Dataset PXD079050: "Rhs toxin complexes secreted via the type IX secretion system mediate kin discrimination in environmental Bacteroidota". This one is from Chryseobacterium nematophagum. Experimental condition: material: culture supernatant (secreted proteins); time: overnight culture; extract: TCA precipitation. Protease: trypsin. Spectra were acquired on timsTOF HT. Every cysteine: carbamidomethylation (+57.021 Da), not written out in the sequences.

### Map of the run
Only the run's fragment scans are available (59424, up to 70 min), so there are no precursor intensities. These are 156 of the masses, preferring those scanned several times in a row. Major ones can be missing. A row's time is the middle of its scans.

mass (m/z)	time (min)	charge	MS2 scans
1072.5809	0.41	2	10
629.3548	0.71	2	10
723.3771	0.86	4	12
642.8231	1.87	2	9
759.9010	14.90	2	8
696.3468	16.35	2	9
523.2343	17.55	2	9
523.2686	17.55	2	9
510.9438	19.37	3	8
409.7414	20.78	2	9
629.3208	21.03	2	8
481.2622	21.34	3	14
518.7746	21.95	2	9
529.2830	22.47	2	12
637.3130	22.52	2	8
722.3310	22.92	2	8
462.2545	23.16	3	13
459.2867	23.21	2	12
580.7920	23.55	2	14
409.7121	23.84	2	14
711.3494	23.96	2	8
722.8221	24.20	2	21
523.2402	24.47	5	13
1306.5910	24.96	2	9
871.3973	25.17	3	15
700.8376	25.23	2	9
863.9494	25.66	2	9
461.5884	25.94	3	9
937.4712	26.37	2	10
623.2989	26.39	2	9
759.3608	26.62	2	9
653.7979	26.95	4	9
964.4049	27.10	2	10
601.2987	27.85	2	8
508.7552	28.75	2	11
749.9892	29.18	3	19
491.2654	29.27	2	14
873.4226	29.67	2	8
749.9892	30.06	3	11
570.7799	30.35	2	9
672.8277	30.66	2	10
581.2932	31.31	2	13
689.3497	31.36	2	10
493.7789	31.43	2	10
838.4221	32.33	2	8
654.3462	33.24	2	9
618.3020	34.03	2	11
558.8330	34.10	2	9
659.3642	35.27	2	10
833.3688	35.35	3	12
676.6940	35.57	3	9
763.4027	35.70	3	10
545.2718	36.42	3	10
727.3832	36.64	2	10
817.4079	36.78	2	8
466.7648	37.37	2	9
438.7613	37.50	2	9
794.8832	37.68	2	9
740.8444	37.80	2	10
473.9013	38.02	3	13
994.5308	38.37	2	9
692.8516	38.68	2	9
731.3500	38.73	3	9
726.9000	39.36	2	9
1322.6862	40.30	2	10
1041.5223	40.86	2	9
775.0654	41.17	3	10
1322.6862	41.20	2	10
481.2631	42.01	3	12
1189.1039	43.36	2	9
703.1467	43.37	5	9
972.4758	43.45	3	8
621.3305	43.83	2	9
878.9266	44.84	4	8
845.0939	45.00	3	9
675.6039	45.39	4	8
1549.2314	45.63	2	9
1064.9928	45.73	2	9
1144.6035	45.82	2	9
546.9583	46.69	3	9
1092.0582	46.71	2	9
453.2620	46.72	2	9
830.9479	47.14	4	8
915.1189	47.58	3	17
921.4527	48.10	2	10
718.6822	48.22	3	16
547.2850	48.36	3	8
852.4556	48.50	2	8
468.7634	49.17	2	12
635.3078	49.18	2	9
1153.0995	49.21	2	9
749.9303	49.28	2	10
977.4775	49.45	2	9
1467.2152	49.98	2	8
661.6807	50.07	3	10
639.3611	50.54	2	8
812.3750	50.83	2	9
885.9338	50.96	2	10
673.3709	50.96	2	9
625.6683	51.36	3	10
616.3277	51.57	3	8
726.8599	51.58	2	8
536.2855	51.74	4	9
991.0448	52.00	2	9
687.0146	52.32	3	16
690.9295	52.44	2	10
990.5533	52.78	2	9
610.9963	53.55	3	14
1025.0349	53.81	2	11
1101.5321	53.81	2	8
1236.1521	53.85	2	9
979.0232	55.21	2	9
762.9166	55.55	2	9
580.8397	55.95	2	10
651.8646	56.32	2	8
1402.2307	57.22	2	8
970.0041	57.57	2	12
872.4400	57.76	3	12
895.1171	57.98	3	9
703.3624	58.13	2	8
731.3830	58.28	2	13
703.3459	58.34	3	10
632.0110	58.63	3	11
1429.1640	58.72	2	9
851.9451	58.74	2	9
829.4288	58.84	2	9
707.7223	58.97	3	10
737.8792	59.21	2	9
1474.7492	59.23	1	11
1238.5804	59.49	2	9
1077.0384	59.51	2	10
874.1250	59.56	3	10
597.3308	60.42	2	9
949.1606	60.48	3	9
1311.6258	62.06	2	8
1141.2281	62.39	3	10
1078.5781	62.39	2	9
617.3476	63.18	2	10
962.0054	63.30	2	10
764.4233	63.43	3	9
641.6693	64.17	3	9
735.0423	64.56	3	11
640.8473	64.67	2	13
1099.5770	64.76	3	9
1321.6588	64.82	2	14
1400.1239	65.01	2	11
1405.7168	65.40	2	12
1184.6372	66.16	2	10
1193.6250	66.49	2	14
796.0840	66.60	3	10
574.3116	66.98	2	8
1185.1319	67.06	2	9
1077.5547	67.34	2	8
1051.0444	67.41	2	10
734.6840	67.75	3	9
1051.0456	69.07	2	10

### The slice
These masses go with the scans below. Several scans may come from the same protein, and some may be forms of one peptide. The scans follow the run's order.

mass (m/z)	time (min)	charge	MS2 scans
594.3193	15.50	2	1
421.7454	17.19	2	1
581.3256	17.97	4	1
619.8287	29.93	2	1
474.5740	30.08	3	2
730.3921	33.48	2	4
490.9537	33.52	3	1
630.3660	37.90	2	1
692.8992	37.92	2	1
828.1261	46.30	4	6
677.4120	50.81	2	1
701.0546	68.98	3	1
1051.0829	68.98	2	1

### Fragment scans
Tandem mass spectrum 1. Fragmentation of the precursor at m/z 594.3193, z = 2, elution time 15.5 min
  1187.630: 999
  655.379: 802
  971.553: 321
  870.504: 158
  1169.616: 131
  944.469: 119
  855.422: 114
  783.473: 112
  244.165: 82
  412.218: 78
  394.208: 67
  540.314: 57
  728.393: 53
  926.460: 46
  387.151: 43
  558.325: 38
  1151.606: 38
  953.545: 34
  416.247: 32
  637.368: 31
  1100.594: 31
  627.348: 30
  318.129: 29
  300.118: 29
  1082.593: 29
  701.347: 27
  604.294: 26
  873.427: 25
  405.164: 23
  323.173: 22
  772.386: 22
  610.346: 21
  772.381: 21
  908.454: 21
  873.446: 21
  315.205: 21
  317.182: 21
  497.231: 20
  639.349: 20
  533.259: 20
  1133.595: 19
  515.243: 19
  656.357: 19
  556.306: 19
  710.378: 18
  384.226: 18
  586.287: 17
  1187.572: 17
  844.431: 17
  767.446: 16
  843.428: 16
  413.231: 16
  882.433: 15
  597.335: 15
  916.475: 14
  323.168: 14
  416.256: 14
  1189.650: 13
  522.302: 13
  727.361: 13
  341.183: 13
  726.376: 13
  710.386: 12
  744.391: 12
Interpretation: SETSKPAATAPK
Match probability: 99%
Source protein: PASTA domain-containing protein (D1632_05105, A0A3M7LE94)
Fragment ions:
| m/z | ion |
|---|---|
| 244.165 | y2+ |
| 300.118 | b3-H2O+ |
| 315.205 | y3+ |
| 317.182 | int TSK |
| 318.129 | b3+ |
| 341.183 | int PAAT |
| 384.226 | int SKPA |
| 387.151 | b4-H2O+ |
| 405.164 | b4+ |
| 412.218 | int PAATA |
| 416.247 | y4+ |
| 515.243 | b5-H2O+ |
| 533.259 | b5+ |
| 540.314 | y6-H2O+ |
| 558.325 | y6+ |
| 637.368 | y7-H2O+ |
| 655.379 | y7+ |
| 701.347 | b7+ |
| 744.391 | a8+ |
| 772.386 | b8+ |
| 783.473 | y8+ |
| 855.422 | b9-H2O+ |
| 870.504 | y9+ |
| 873.427 | b9+ |
| 916.475 | a10+ |
| 926.460 | b10-H2O+ |
| 944.469 | b10+ |
| 953.545 | y10-H2O+ |
| 971.553 | y10+ |
| 1082.593 | y11-H2O+ |
| 1100.594 | y11+ |
| 1187.630 | precursor+ |

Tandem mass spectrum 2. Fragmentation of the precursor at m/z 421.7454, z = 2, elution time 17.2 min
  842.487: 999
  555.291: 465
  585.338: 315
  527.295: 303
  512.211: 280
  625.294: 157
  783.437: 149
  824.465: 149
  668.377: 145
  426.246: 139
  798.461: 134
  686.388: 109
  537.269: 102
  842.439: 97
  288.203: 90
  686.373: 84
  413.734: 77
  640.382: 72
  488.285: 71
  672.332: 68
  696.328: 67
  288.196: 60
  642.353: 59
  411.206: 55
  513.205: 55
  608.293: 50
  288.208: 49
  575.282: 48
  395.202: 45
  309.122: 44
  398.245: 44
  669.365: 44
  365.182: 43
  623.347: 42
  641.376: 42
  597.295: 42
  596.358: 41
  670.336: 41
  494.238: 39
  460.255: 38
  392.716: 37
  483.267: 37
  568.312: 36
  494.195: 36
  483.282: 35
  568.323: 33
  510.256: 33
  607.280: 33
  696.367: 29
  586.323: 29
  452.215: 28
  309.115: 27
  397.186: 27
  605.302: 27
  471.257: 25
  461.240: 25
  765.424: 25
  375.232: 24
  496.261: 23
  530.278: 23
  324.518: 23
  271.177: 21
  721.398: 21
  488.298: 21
Interpretation: RTPAELR
Match probability: 99%
Source protein: PASTA domain-containing protein (D1632_05105, A0A3M7LE94)
Fragment ions:
| m/z | ion |
|---|---|
| 271.177 | y2-NH3+ |
| 288.203 | y2+ |
| 426.246 | b4+ |
| 471.257 | y4-NH3+ |
| 488.285 | y4+ |
| 527.295 | a5+ |
| 555.291 | b5+ |
| 568.312 | y5-NH3+ |
| 585.338 | y5+ |
| 640.382 | a6+ |
| 668.377 | b6+ |
| 669.365 | y6-NH3+ |
| 686.388 | y6+ |
| 842.487 | precursor+ |

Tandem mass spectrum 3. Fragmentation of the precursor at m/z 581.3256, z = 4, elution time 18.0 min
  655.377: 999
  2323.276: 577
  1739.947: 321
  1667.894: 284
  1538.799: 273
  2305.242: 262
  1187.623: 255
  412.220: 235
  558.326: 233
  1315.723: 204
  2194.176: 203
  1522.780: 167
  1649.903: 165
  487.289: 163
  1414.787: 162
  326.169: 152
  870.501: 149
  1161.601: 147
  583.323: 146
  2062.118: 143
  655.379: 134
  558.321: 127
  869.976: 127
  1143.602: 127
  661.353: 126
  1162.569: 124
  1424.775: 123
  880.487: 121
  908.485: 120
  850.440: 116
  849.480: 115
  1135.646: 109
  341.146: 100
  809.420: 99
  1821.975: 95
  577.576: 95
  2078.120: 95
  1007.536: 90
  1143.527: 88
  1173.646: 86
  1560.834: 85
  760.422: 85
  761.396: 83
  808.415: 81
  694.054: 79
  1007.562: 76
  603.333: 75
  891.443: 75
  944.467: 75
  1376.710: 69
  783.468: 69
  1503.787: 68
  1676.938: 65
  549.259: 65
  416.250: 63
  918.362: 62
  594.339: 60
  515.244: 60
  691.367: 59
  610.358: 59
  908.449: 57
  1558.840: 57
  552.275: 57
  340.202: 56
Compared with scan 1, this peptide measures about 1134.65 Da heavier. Recurring here: scan 1's y4+, y6+, y7+, y8+ and y9+. Shifted by that mass: that scan's b5+ to 1667.894 (b15+ here).
Interpretation: KDNPKPEVVKSETSKPAATAPK
Match probability: 99%
Source protein: PASTA domain-containing protein (D1632_05105, A0A3M7LE94)
Fragment ions:
| m/z | ion |
|---|---|
| 326.169 | int PEV |
| 341.146 | b3-NH3+ |
| 412.220 | int PAATA |
| 416.250 | y4+ |
| 487.289 | y5+ |
| 558.326 | y6+ |
| 583.323 | b5+ |
| 603.333 | b11-NH3++ |
| 655.377 | y7+ |
| 761.396 | b14-H2O++ |
| 783.468 | y8+ |
| 809.420 | b7+ |
| 870.501 | y9+ |
| 880.487 | a8+ |
| 891.443 | b8-NH3+ |
| 908.485 | b8+ |
| 1007.562 | b9+ |
| 1135.646 | b10+ |
| 1187.623 | y12+ |
| 1315.723 | y13+ |
| 1414.787 | y14+ |
| 1522.780 | b14-NH3+ |
| 1649.903 | b15-H2O+ |
| 1667.894 | b15+ |
| 1739.947 | y17+ |
| 2194.176 | y21+ |

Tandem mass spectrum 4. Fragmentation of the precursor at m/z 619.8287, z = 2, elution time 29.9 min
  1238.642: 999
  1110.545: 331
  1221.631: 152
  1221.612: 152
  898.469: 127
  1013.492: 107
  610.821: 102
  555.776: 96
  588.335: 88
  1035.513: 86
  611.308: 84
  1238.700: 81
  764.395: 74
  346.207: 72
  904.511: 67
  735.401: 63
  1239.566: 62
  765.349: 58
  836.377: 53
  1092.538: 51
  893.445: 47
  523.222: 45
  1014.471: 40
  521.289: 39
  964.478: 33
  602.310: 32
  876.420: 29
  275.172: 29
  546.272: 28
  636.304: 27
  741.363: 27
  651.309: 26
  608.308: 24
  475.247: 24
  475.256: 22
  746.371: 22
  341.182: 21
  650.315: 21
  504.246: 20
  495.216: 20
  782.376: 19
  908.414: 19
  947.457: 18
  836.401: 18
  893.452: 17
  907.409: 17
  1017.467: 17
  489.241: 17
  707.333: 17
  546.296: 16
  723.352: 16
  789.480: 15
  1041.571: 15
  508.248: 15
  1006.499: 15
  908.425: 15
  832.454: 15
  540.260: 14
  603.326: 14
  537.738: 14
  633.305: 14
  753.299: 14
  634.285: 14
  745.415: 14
Interpretation: KPDYFLEAAGK
Match probability: 99%
Source protein: UDP-N-acetylglucosamine 2-epimerase (Non-hydrolyzing) (D1632_06620, A0A3M7LCR1)
Fragment ions:
| m/z | ion |
|---|---|
| 275.172 | y3+ |
| 341.182 | b3+ |
| 346.207 | y4+ |
| 475.247 | y5+ |
| 504.246 | b4+ |
| 523.222 | int PDYF |
| 555.776 | y10++ |
| 588.335 | y6+ |
| 610.821 | precursor-H2O++ |
| 611.308 | precursor-NH3++ |
| 633.305 | b5-H2O+ |
| 634.285 | b5-NH3+ |
| 636.304 | int PDYFL |
| 651.309 | b5+ |
| 735.401 | y7+ |
| 764.395 | b6+ |
| 765.349 | int PDYFLE |
| 876.420 | b7-NH3+ |
| 893.445 | b7+ |
| 898.469 | y8+ |
| 947.457 | b8-NH3+ |
| 964.478 | b8+ |
| 1013.492 | y9+ |
| 1035.513 | b9+ |
| 1092.538 | b10+ |
| 1110.545 | y10+ |
| 1238.642 | precursor+ |

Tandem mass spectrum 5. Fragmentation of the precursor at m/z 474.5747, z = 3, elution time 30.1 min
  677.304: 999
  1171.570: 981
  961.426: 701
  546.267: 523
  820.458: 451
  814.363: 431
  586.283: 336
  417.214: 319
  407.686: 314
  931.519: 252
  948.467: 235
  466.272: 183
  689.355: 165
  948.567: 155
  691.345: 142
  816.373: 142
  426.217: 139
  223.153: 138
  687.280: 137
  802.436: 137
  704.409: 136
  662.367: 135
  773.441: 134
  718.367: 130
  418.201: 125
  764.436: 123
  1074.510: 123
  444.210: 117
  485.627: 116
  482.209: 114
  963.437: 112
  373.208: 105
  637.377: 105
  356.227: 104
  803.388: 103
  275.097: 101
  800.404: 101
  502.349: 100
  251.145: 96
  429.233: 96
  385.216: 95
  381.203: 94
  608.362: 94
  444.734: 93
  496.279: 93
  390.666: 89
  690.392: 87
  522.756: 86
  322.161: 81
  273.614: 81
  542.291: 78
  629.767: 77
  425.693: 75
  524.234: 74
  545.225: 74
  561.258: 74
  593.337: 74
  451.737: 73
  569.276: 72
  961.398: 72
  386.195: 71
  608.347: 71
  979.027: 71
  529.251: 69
Interpretation: HIPIFHMEAGNR
Match probability: 99%
Source protein: UDP-N-acetylglucosamine 2-epimerase (Non-hydrolyzing) (D1632_06620, A0A3M7LCR1)
Fragment ions:
| m/z | ion |
|---|---|
| 223.153 | a2+ |
| 373.208 | b6++ |
| 407.686 | y7++ |
| 417.214 | y4+ |
| 529.251 | y9-NH3++ |
| 546.267 | y5+ |
| 586.283 | y10++ |
| 608.362 | b5+ |
| 677.304 | y6+ |
| 814.363 | y7+ |
| 961.426 | y8+ |
| 1074.510 | y9+ |
| 1171.570 | y10+ |

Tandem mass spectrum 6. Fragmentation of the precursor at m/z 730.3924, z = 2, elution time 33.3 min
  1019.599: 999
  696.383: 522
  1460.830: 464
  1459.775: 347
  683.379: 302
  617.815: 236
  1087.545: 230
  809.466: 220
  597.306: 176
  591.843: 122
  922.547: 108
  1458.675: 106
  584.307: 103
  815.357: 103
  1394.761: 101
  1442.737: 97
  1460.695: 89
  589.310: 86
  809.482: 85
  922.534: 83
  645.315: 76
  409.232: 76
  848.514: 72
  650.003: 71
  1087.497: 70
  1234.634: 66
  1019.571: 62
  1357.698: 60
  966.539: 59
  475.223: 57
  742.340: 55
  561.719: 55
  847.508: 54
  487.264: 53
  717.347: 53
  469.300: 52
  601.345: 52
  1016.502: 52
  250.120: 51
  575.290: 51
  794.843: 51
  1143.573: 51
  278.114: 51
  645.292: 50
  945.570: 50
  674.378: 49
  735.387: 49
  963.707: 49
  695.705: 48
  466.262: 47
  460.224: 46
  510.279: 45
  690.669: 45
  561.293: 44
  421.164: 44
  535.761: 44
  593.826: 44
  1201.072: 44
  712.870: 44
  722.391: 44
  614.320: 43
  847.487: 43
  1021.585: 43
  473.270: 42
Interpretation: YNYPIIVSTHPR
Match probability: 99%
Source protein: UDP-N-acetylglucosamine 2-epimerase (Non-hydrolyzing) (D1632_06620, A0A3M7LCR1)
Fragment ions:
| m/z | ion |
|---|---|
| 250.120 | a2+ |
| 278.114 | b2+ |
| 409.232 | y3+ |
| 510.279 | y4+ |
| 591.843 | y10++ |
| 597.306 | y5+ |
| 696.383 | y6+ |
| 809.466 | y7+ |
| 922.547 | y8+ |
| 1019.599 | y9+ |
| 1459.775 | precursor+ |

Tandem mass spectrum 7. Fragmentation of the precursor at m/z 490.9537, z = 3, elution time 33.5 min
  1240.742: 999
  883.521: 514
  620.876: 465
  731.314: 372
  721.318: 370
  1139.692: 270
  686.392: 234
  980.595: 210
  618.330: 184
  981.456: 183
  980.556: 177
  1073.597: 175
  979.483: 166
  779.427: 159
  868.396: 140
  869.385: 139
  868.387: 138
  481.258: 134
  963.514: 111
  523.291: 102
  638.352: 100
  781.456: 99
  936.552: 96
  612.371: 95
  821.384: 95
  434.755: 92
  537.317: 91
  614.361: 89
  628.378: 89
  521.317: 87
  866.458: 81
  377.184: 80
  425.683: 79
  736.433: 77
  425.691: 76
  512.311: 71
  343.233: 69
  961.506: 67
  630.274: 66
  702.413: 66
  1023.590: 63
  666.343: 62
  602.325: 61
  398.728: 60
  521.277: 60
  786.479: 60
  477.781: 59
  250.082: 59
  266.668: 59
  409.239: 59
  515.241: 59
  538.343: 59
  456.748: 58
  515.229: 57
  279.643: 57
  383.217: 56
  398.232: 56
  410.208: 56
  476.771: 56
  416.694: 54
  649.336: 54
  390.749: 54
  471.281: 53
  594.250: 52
Interpretation: VMTVVGTRPEIIR
Match probability: 90%
Source protein: UDP-N-acetylglucosamine 2-epimerase (Non-hydrolyzing) (D1632_06620, A0A3M7LCR1)
Fragment ions:
| m/z | ion |
|---|---|
| 471.281 | y8++ |
| 620.876 | y11++ |
| 686.392 | y12++ |
| 1023.590 | y9-NH3+ |
| 1139.692 | y10+ |
| 1240.742 | y11+ |

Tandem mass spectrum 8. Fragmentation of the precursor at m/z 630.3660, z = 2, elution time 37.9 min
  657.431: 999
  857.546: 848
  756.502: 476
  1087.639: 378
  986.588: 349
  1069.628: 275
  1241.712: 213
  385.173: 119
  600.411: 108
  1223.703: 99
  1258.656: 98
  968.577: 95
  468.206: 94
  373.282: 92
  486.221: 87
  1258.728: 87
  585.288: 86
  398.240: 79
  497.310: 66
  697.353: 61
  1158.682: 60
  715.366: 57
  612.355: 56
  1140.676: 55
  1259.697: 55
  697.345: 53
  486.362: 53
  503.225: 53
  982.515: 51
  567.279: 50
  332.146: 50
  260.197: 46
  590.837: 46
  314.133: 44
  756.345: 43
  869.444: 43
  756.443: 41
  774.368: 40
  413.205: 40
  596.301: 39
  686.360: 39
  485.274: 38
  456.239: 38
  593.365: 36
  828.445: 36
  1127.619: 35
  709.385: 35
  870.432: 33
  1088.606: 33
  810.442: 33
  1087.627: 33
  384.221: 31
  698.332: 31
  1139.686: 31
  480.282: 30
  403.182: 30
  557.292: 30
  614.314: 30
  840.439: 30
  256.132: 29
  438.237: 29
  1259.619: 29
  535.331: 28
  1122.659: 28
Interpretation: TATETVGNILIK
Match probability: 99%
Source protein: UDP-N-acetylglucosamine 2-epimerase (Non-hydrolyzing) (D1632_06620, A0A3M7LCR1)
Fragment ions:
| m/z | ion |
|---|---|
| 256.132 | b3-H2O+ |
| 260.197 | y2+ |
| 314.133 | int TET-H2O |
| 332.146 | int TET |
| 373.282 | y3+ |
| 385.173 | b4-H2O+ |
| 398.240 | int GNIL |
| 403.182 | b4+ |
| 486.221 | b5-H2O+ |
| 486.362 | y4+ |
| 585.288 | b6-H2O+ |
| 600.411 | y5+ |
| 657.431 | y6+ |
| 756.345 | b8-H2O+ |
| 756.502 | y7+ |
| 774.368 | b8+ |
| 857.546 | y8+ |
| 869.444 | b9-H2O+ |
| 870.432 | b9-NH3+ |
| 968.577 | y9-H2O+ |
| 982.515 | b10-H2O+ |
| 986.588 | y9+ |
| 1069.628 | y10-H2O+ |
| 1087.639 | y10+ |
| 1140.676 | y11-H2O+ |
| 1158.682 | y11+ |

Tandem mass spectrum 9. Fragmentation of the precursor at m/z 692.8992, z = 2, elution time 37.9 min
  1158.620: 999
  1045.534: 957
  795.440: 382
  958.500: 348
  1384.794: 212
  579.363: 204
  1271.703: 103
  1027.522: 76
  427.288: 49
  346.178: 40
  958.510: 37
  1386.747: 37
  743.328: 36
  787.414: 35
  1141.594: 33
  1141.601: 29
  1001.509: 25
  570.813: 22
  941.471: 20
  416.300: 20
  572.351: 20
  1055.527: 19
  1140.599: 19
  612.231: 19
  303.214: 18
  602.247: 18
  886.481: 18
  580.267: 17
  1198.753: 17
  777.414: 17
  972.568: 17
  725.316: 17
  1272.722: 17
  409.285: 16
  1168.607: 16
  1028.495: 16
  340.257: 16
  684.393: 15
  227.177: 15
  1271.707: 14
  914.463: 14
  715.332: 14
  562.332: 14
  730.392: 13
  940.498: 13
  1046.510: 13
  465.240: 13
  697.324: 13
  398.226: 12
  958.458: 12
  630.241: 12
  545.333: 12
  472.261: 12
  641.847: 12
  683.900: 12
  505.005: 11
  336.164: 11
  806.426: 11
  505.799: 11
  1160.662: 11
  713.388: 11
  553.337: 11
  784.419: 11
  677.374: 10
Interpretation: IIISYTDYIKR
Match probability: 99%
Source protein: UDP-N-acetylglucosamine 2-epimerase (Non-hydrolyzing) (D1632_06620, A0A3M7LCR1)
Fragment ions:
| m/z | ion |
|---|---|
| 227.177 | b2+ |
| 303.214 | y2+ |
| 340.257 | b3+ |
| 398.226 | y6++ |
| 409.285 | b4-H2O+ |
| 416.300 | y3+ |
| 427.288 | b4+ |
| 562.332 | y4-NH3+ |
| 570.813 | y9-H2O++ |
| 572.351 | b5-H2O+ |
| 579.363 | y4+ |
| 677.374 | y5-NH3+ |
| 683.900 | precursor-H2O++ |
| 684.393 | precursor-NH3++ |
| 795.440 | y6+ |
| 806.426 | b7+ |
| 940.498 | y7-H2O+ |
| 941.471 | y7-NH3+ |
| 958.500 | y7+ |
| 1027.522 | y8-H2O+ |
| 1028.495 | y8-NH3+ |
| 1045.534 | y8+ |
| 1140.599 | y9-H2O+ |
| 1141.594 | y9-NH3+ |
| 1158.620 | y9+ |
| 1271.703 | y10+ |
| 1384.794 | precursor+ |

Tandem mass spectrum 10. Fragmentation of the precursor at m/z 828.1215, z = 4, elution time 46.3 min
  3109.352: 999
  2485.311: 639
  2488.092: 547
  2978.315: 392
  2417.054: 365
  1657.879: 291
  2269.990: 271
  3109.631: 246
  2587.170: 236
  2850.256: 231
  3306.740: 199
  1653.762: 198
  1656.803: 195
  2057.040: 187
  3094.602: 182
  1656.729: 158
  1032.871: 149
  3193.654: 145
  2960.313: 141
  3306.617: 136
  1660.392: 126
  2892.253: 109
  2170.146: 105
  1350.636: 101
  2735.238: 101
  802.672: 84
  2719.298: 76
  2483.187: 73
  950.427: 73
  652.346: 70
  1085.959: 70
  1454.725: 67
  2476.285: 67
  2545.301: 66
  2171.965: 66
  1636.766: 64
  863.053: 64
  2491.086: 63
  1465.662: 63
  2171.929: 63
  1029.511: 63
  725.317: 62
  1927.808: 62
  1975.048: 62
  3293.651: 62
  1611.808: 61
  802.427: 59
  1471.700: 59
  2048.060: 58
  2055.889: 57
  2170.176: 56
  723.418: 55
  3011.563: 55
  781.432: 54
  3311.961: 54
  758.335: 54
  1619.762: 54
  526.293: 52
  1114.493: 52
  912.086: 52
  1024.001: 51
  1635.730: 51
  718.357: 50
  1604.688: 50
Interpretation: unidentified
A peptide near this m/z would explain some peaks: TVMENFVAFVDKCCAADDKEACFAVEGPK/4 at m/z 827.88, with y12+ 1350.636, y13+ 1465.662, y17+ 1927.808, y18+ 2055.889, y20+ 2269.990, y21+ 2417.054, y22+ 2488.092, y23+ 2587.170

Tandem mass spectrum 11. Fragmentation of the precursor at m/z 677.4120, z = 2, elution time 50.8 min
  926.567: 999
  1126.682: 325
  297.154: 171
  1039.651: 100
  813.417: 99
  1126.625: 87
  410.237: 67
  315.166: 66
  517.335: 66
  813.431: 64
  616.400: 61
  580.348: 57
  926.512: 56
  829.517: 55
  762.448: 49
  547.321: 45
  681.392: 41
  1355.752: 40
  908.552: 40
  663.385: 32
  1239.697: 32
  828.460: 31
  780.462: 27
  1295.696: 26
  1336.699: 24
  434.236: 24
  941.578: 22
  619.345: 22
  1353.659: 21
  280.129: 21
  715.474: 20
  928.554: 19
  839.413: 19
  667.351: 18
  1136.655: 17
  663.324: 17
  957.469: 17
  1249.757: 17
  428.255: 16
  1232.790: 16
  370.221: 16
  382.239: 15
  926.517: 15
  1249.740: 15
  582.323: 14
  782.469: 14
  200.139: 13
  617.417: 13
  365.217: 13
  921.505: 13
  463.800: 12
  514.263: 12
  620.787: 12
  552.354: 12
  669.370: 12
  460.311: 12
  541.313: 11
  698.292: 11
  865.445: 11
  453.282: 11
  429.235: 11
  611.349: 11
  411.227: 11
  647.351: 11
Interpretation: NISIPNVVGLTVK
Match probability: 99%
Source protein: PASTA domain-containing protein (D1632_05105, A0A3M7LE94)
Fragment ions:
| m/z | ion |
|---|---|
| 200.139 | a2+ |
| 297.154 | b3-H2O+ |
| 315.166 | b3+ |
| 410.237 | b4-H2O+ |
| 411.227 | b4-NH3+ |
| 428.255 | b4+ |
| 460.311 | y4+ |
| 517.335 | y5+ |
| 580.348 | int PNVVGL |
| 616.400 | y6+ |
| 715.474 | y7+ |
| 829.517 | y8+ |
| 908.552 | y9-H2O+ |
| 926.567 | y9+ |
| 1039.651 | y10+ |
| 1126.682 | y11+ |

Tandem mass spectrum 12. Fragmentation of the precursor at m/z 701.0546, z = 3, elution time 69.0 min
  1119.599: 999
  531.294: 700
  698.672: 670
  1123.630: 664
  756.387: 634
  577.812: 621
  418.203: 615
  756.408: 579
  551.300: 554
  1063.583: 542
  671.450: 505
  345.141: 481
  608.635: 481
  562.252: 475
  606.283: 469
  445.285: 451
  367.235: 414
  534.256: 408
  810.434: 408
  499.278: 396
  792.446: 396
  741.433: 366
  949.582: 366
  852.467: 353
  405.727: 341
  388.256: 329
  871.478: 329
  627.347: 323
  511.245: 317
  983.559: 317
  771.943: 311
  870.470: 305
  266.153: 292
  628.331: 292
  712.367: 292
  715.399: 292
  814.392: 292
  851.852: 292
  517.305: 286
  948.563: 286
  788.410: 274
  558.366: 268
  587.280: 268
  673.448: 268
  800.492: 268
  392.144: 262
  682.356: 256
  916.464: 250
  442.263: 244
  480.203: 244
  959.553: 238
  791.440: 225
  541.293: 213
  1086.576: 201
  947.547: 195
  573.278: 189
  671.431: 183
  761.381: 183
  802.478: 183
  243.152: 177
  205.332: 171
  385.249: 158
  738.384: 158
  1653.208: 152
Interpretation: VAAGLESQIIGDFEIIGQIK
Match probability: 99%
Source protein: Glutamyl-tRNA reductase (hemA, A0A3M7LFH7)
Fragment ions:
| m/z | ion |
|---|---|
| 345.141 | int ESQ |
| 388.256 | y3+ |
| 392.144 | int DFE |
| 445.285 | y4+ |
| 541.293 | b6+ |
| 551.300 | y10-H2O++ |
| 558.366 | y5+ |
| 628.331 | b7+ |
| 671.450 | y6+ |
| 738.384 | b8-H2O+ |
| 756.387 | b8+ |
| 771.943 | y14-H2O++ |
| 800.492 | y7+ |
| 947.547 | y8+ |
| 1119.599 | y10+ |

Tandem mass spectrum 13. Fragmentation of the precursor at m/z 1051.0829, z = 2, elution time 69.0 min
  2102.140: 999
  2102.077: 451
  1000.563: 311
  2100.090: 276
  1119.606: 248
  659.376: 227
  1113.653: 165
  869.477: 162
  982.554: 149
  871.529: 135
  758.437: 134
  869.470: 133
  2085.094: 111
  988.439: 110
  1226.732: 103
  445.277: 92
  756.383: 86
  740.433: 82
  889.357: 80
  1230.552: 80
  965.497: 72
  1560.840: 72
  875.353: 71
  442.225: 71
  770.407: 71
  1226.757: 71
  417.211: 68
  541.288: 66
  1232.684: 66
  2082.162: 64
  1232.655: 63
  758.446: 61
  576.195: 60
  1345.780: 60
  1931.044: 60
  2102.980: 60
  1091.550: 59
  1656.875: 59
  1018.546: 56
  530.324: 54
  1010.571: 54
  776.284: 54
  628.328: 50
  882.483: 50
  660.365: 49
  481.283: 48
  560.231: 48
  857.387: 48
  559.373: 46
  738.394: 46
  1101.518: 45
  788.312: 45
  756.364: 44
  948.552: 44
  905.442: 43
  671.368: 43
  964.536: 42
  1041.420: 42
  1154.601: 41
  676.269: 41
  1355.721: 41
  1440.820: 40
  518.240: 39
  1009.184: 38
The same neutral mass as scan 12, in a different charge state and at about the same time. The peaks in common include scan 12's b6+, b7+, b8+, y4+ and y10+.
Interpretation: VAAGLESQIIGDFEIIGQIK
Match probability: 90%
Source protein: Glutamyl-tRNA reductase (hemA, A0A3M7LFH7)
Fragment ions:
| m/z | ion |
|---|---|
| 445.277 | y4+ |
| 541.288 | b6+ |
| 628.328 | b7+ |
| 756.383 | b8+ |
| 869.470 | b9+ |
| 964.536 | b10-H2O+ |
| 982.554 | b10+ |
| 1119.606 | y10+ |
| 1154.601 | b12+ |
| 1232.684 | y11+ |
| 1345.780 | y12+ |
| 1560.840 | y14+ |
| 1656.875 | b16+ |
| 1931.044 | y18+ |
Likely co-fragmented peptide: VDMVDDAELLELVELELR/2 at m/z 1051.04, with y4+ 530.324, y6+ 758.437, y8+ 1000.563, y9+ 1113.653, y10+ 1226.732, b11+ 1230.552

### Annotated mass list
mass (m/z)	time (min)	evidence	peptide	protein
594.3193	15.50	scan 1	SETSKPAATAPK	PASTA domain-containing protein (A0A3M7LE94)
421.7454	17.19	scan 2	RTPAELR	PASTA domain-containing protein (A0A3M7LE94)
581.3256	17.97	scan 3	KDNPKPEVVKSETSKPAATAPK	PASTA domain-containing protein (A0A3M7LE94)
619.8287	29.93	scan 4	KPDYFLEAAGK	UDP-N-acetylglucosamine 2-epimerase (Non-hydrolyzing) (A0A3M7LCR1)
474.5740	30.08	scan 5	HIPIFHMEAGNR	UDP-N-acetylglucosamine 2-epimerase (Non-hydrolyzing) (A0A3M7LCR1)
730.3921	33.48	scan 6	YNYPIIVSTHPR	UDP-N-acetylglucosamine 2-epimerase (Non-hydrolyzing) (A0A3M7LCR1)
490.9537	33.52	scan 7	VMTVVGTRPEIIR	UDP-N-acetylglucosamine 2-epimerase (Non-hydrolyzing) (A0A3M7LCR1)
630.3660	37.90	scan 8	TATETVGNILIK	UDP-N-acetylglucosamine 2-epimerase (Non-hydrolyzing) (A0A3M7LCR1)
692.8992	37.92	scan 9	IIISYTDYIKR	UDP-N-acetylglucosamine 2-epimerase (Non-hydrolyzing) (A0A3M7LCR1)
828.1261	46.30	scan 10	unlabelled	-
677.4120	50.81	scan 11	NISIPNVVGLTVK	PASTA domain-containing protein (A0A3M7LE94)
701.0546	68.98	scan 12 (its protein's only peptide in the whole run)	VAAGLESQIIGDFEIIGQIK	hemA (rests on one peptide)
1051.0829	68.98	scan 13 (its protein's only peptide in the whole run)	VAAGLESQIIGDFEIIGQIK	hemA (rests on one peptide)

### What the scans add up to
- Scans 1, 2, 3 and 11: 4 peptides of PASTA domain-containing protein (D1632_05105, A0A3M7LE94). These scans cover residues 182-194, 247-253 and 301-322 of its 358 residues.
- Scans 4, 5, 6, 7, 8 and 9: 6 peptides of UDP-N-acetylglucosamine 2-epimerase (Non-hydrolyzing) (D1632_06620, A0A3M7LCR1). These scans cover residues 6-18, 59-81, 113-124, 232-243 and 362-372 of its 379 residues.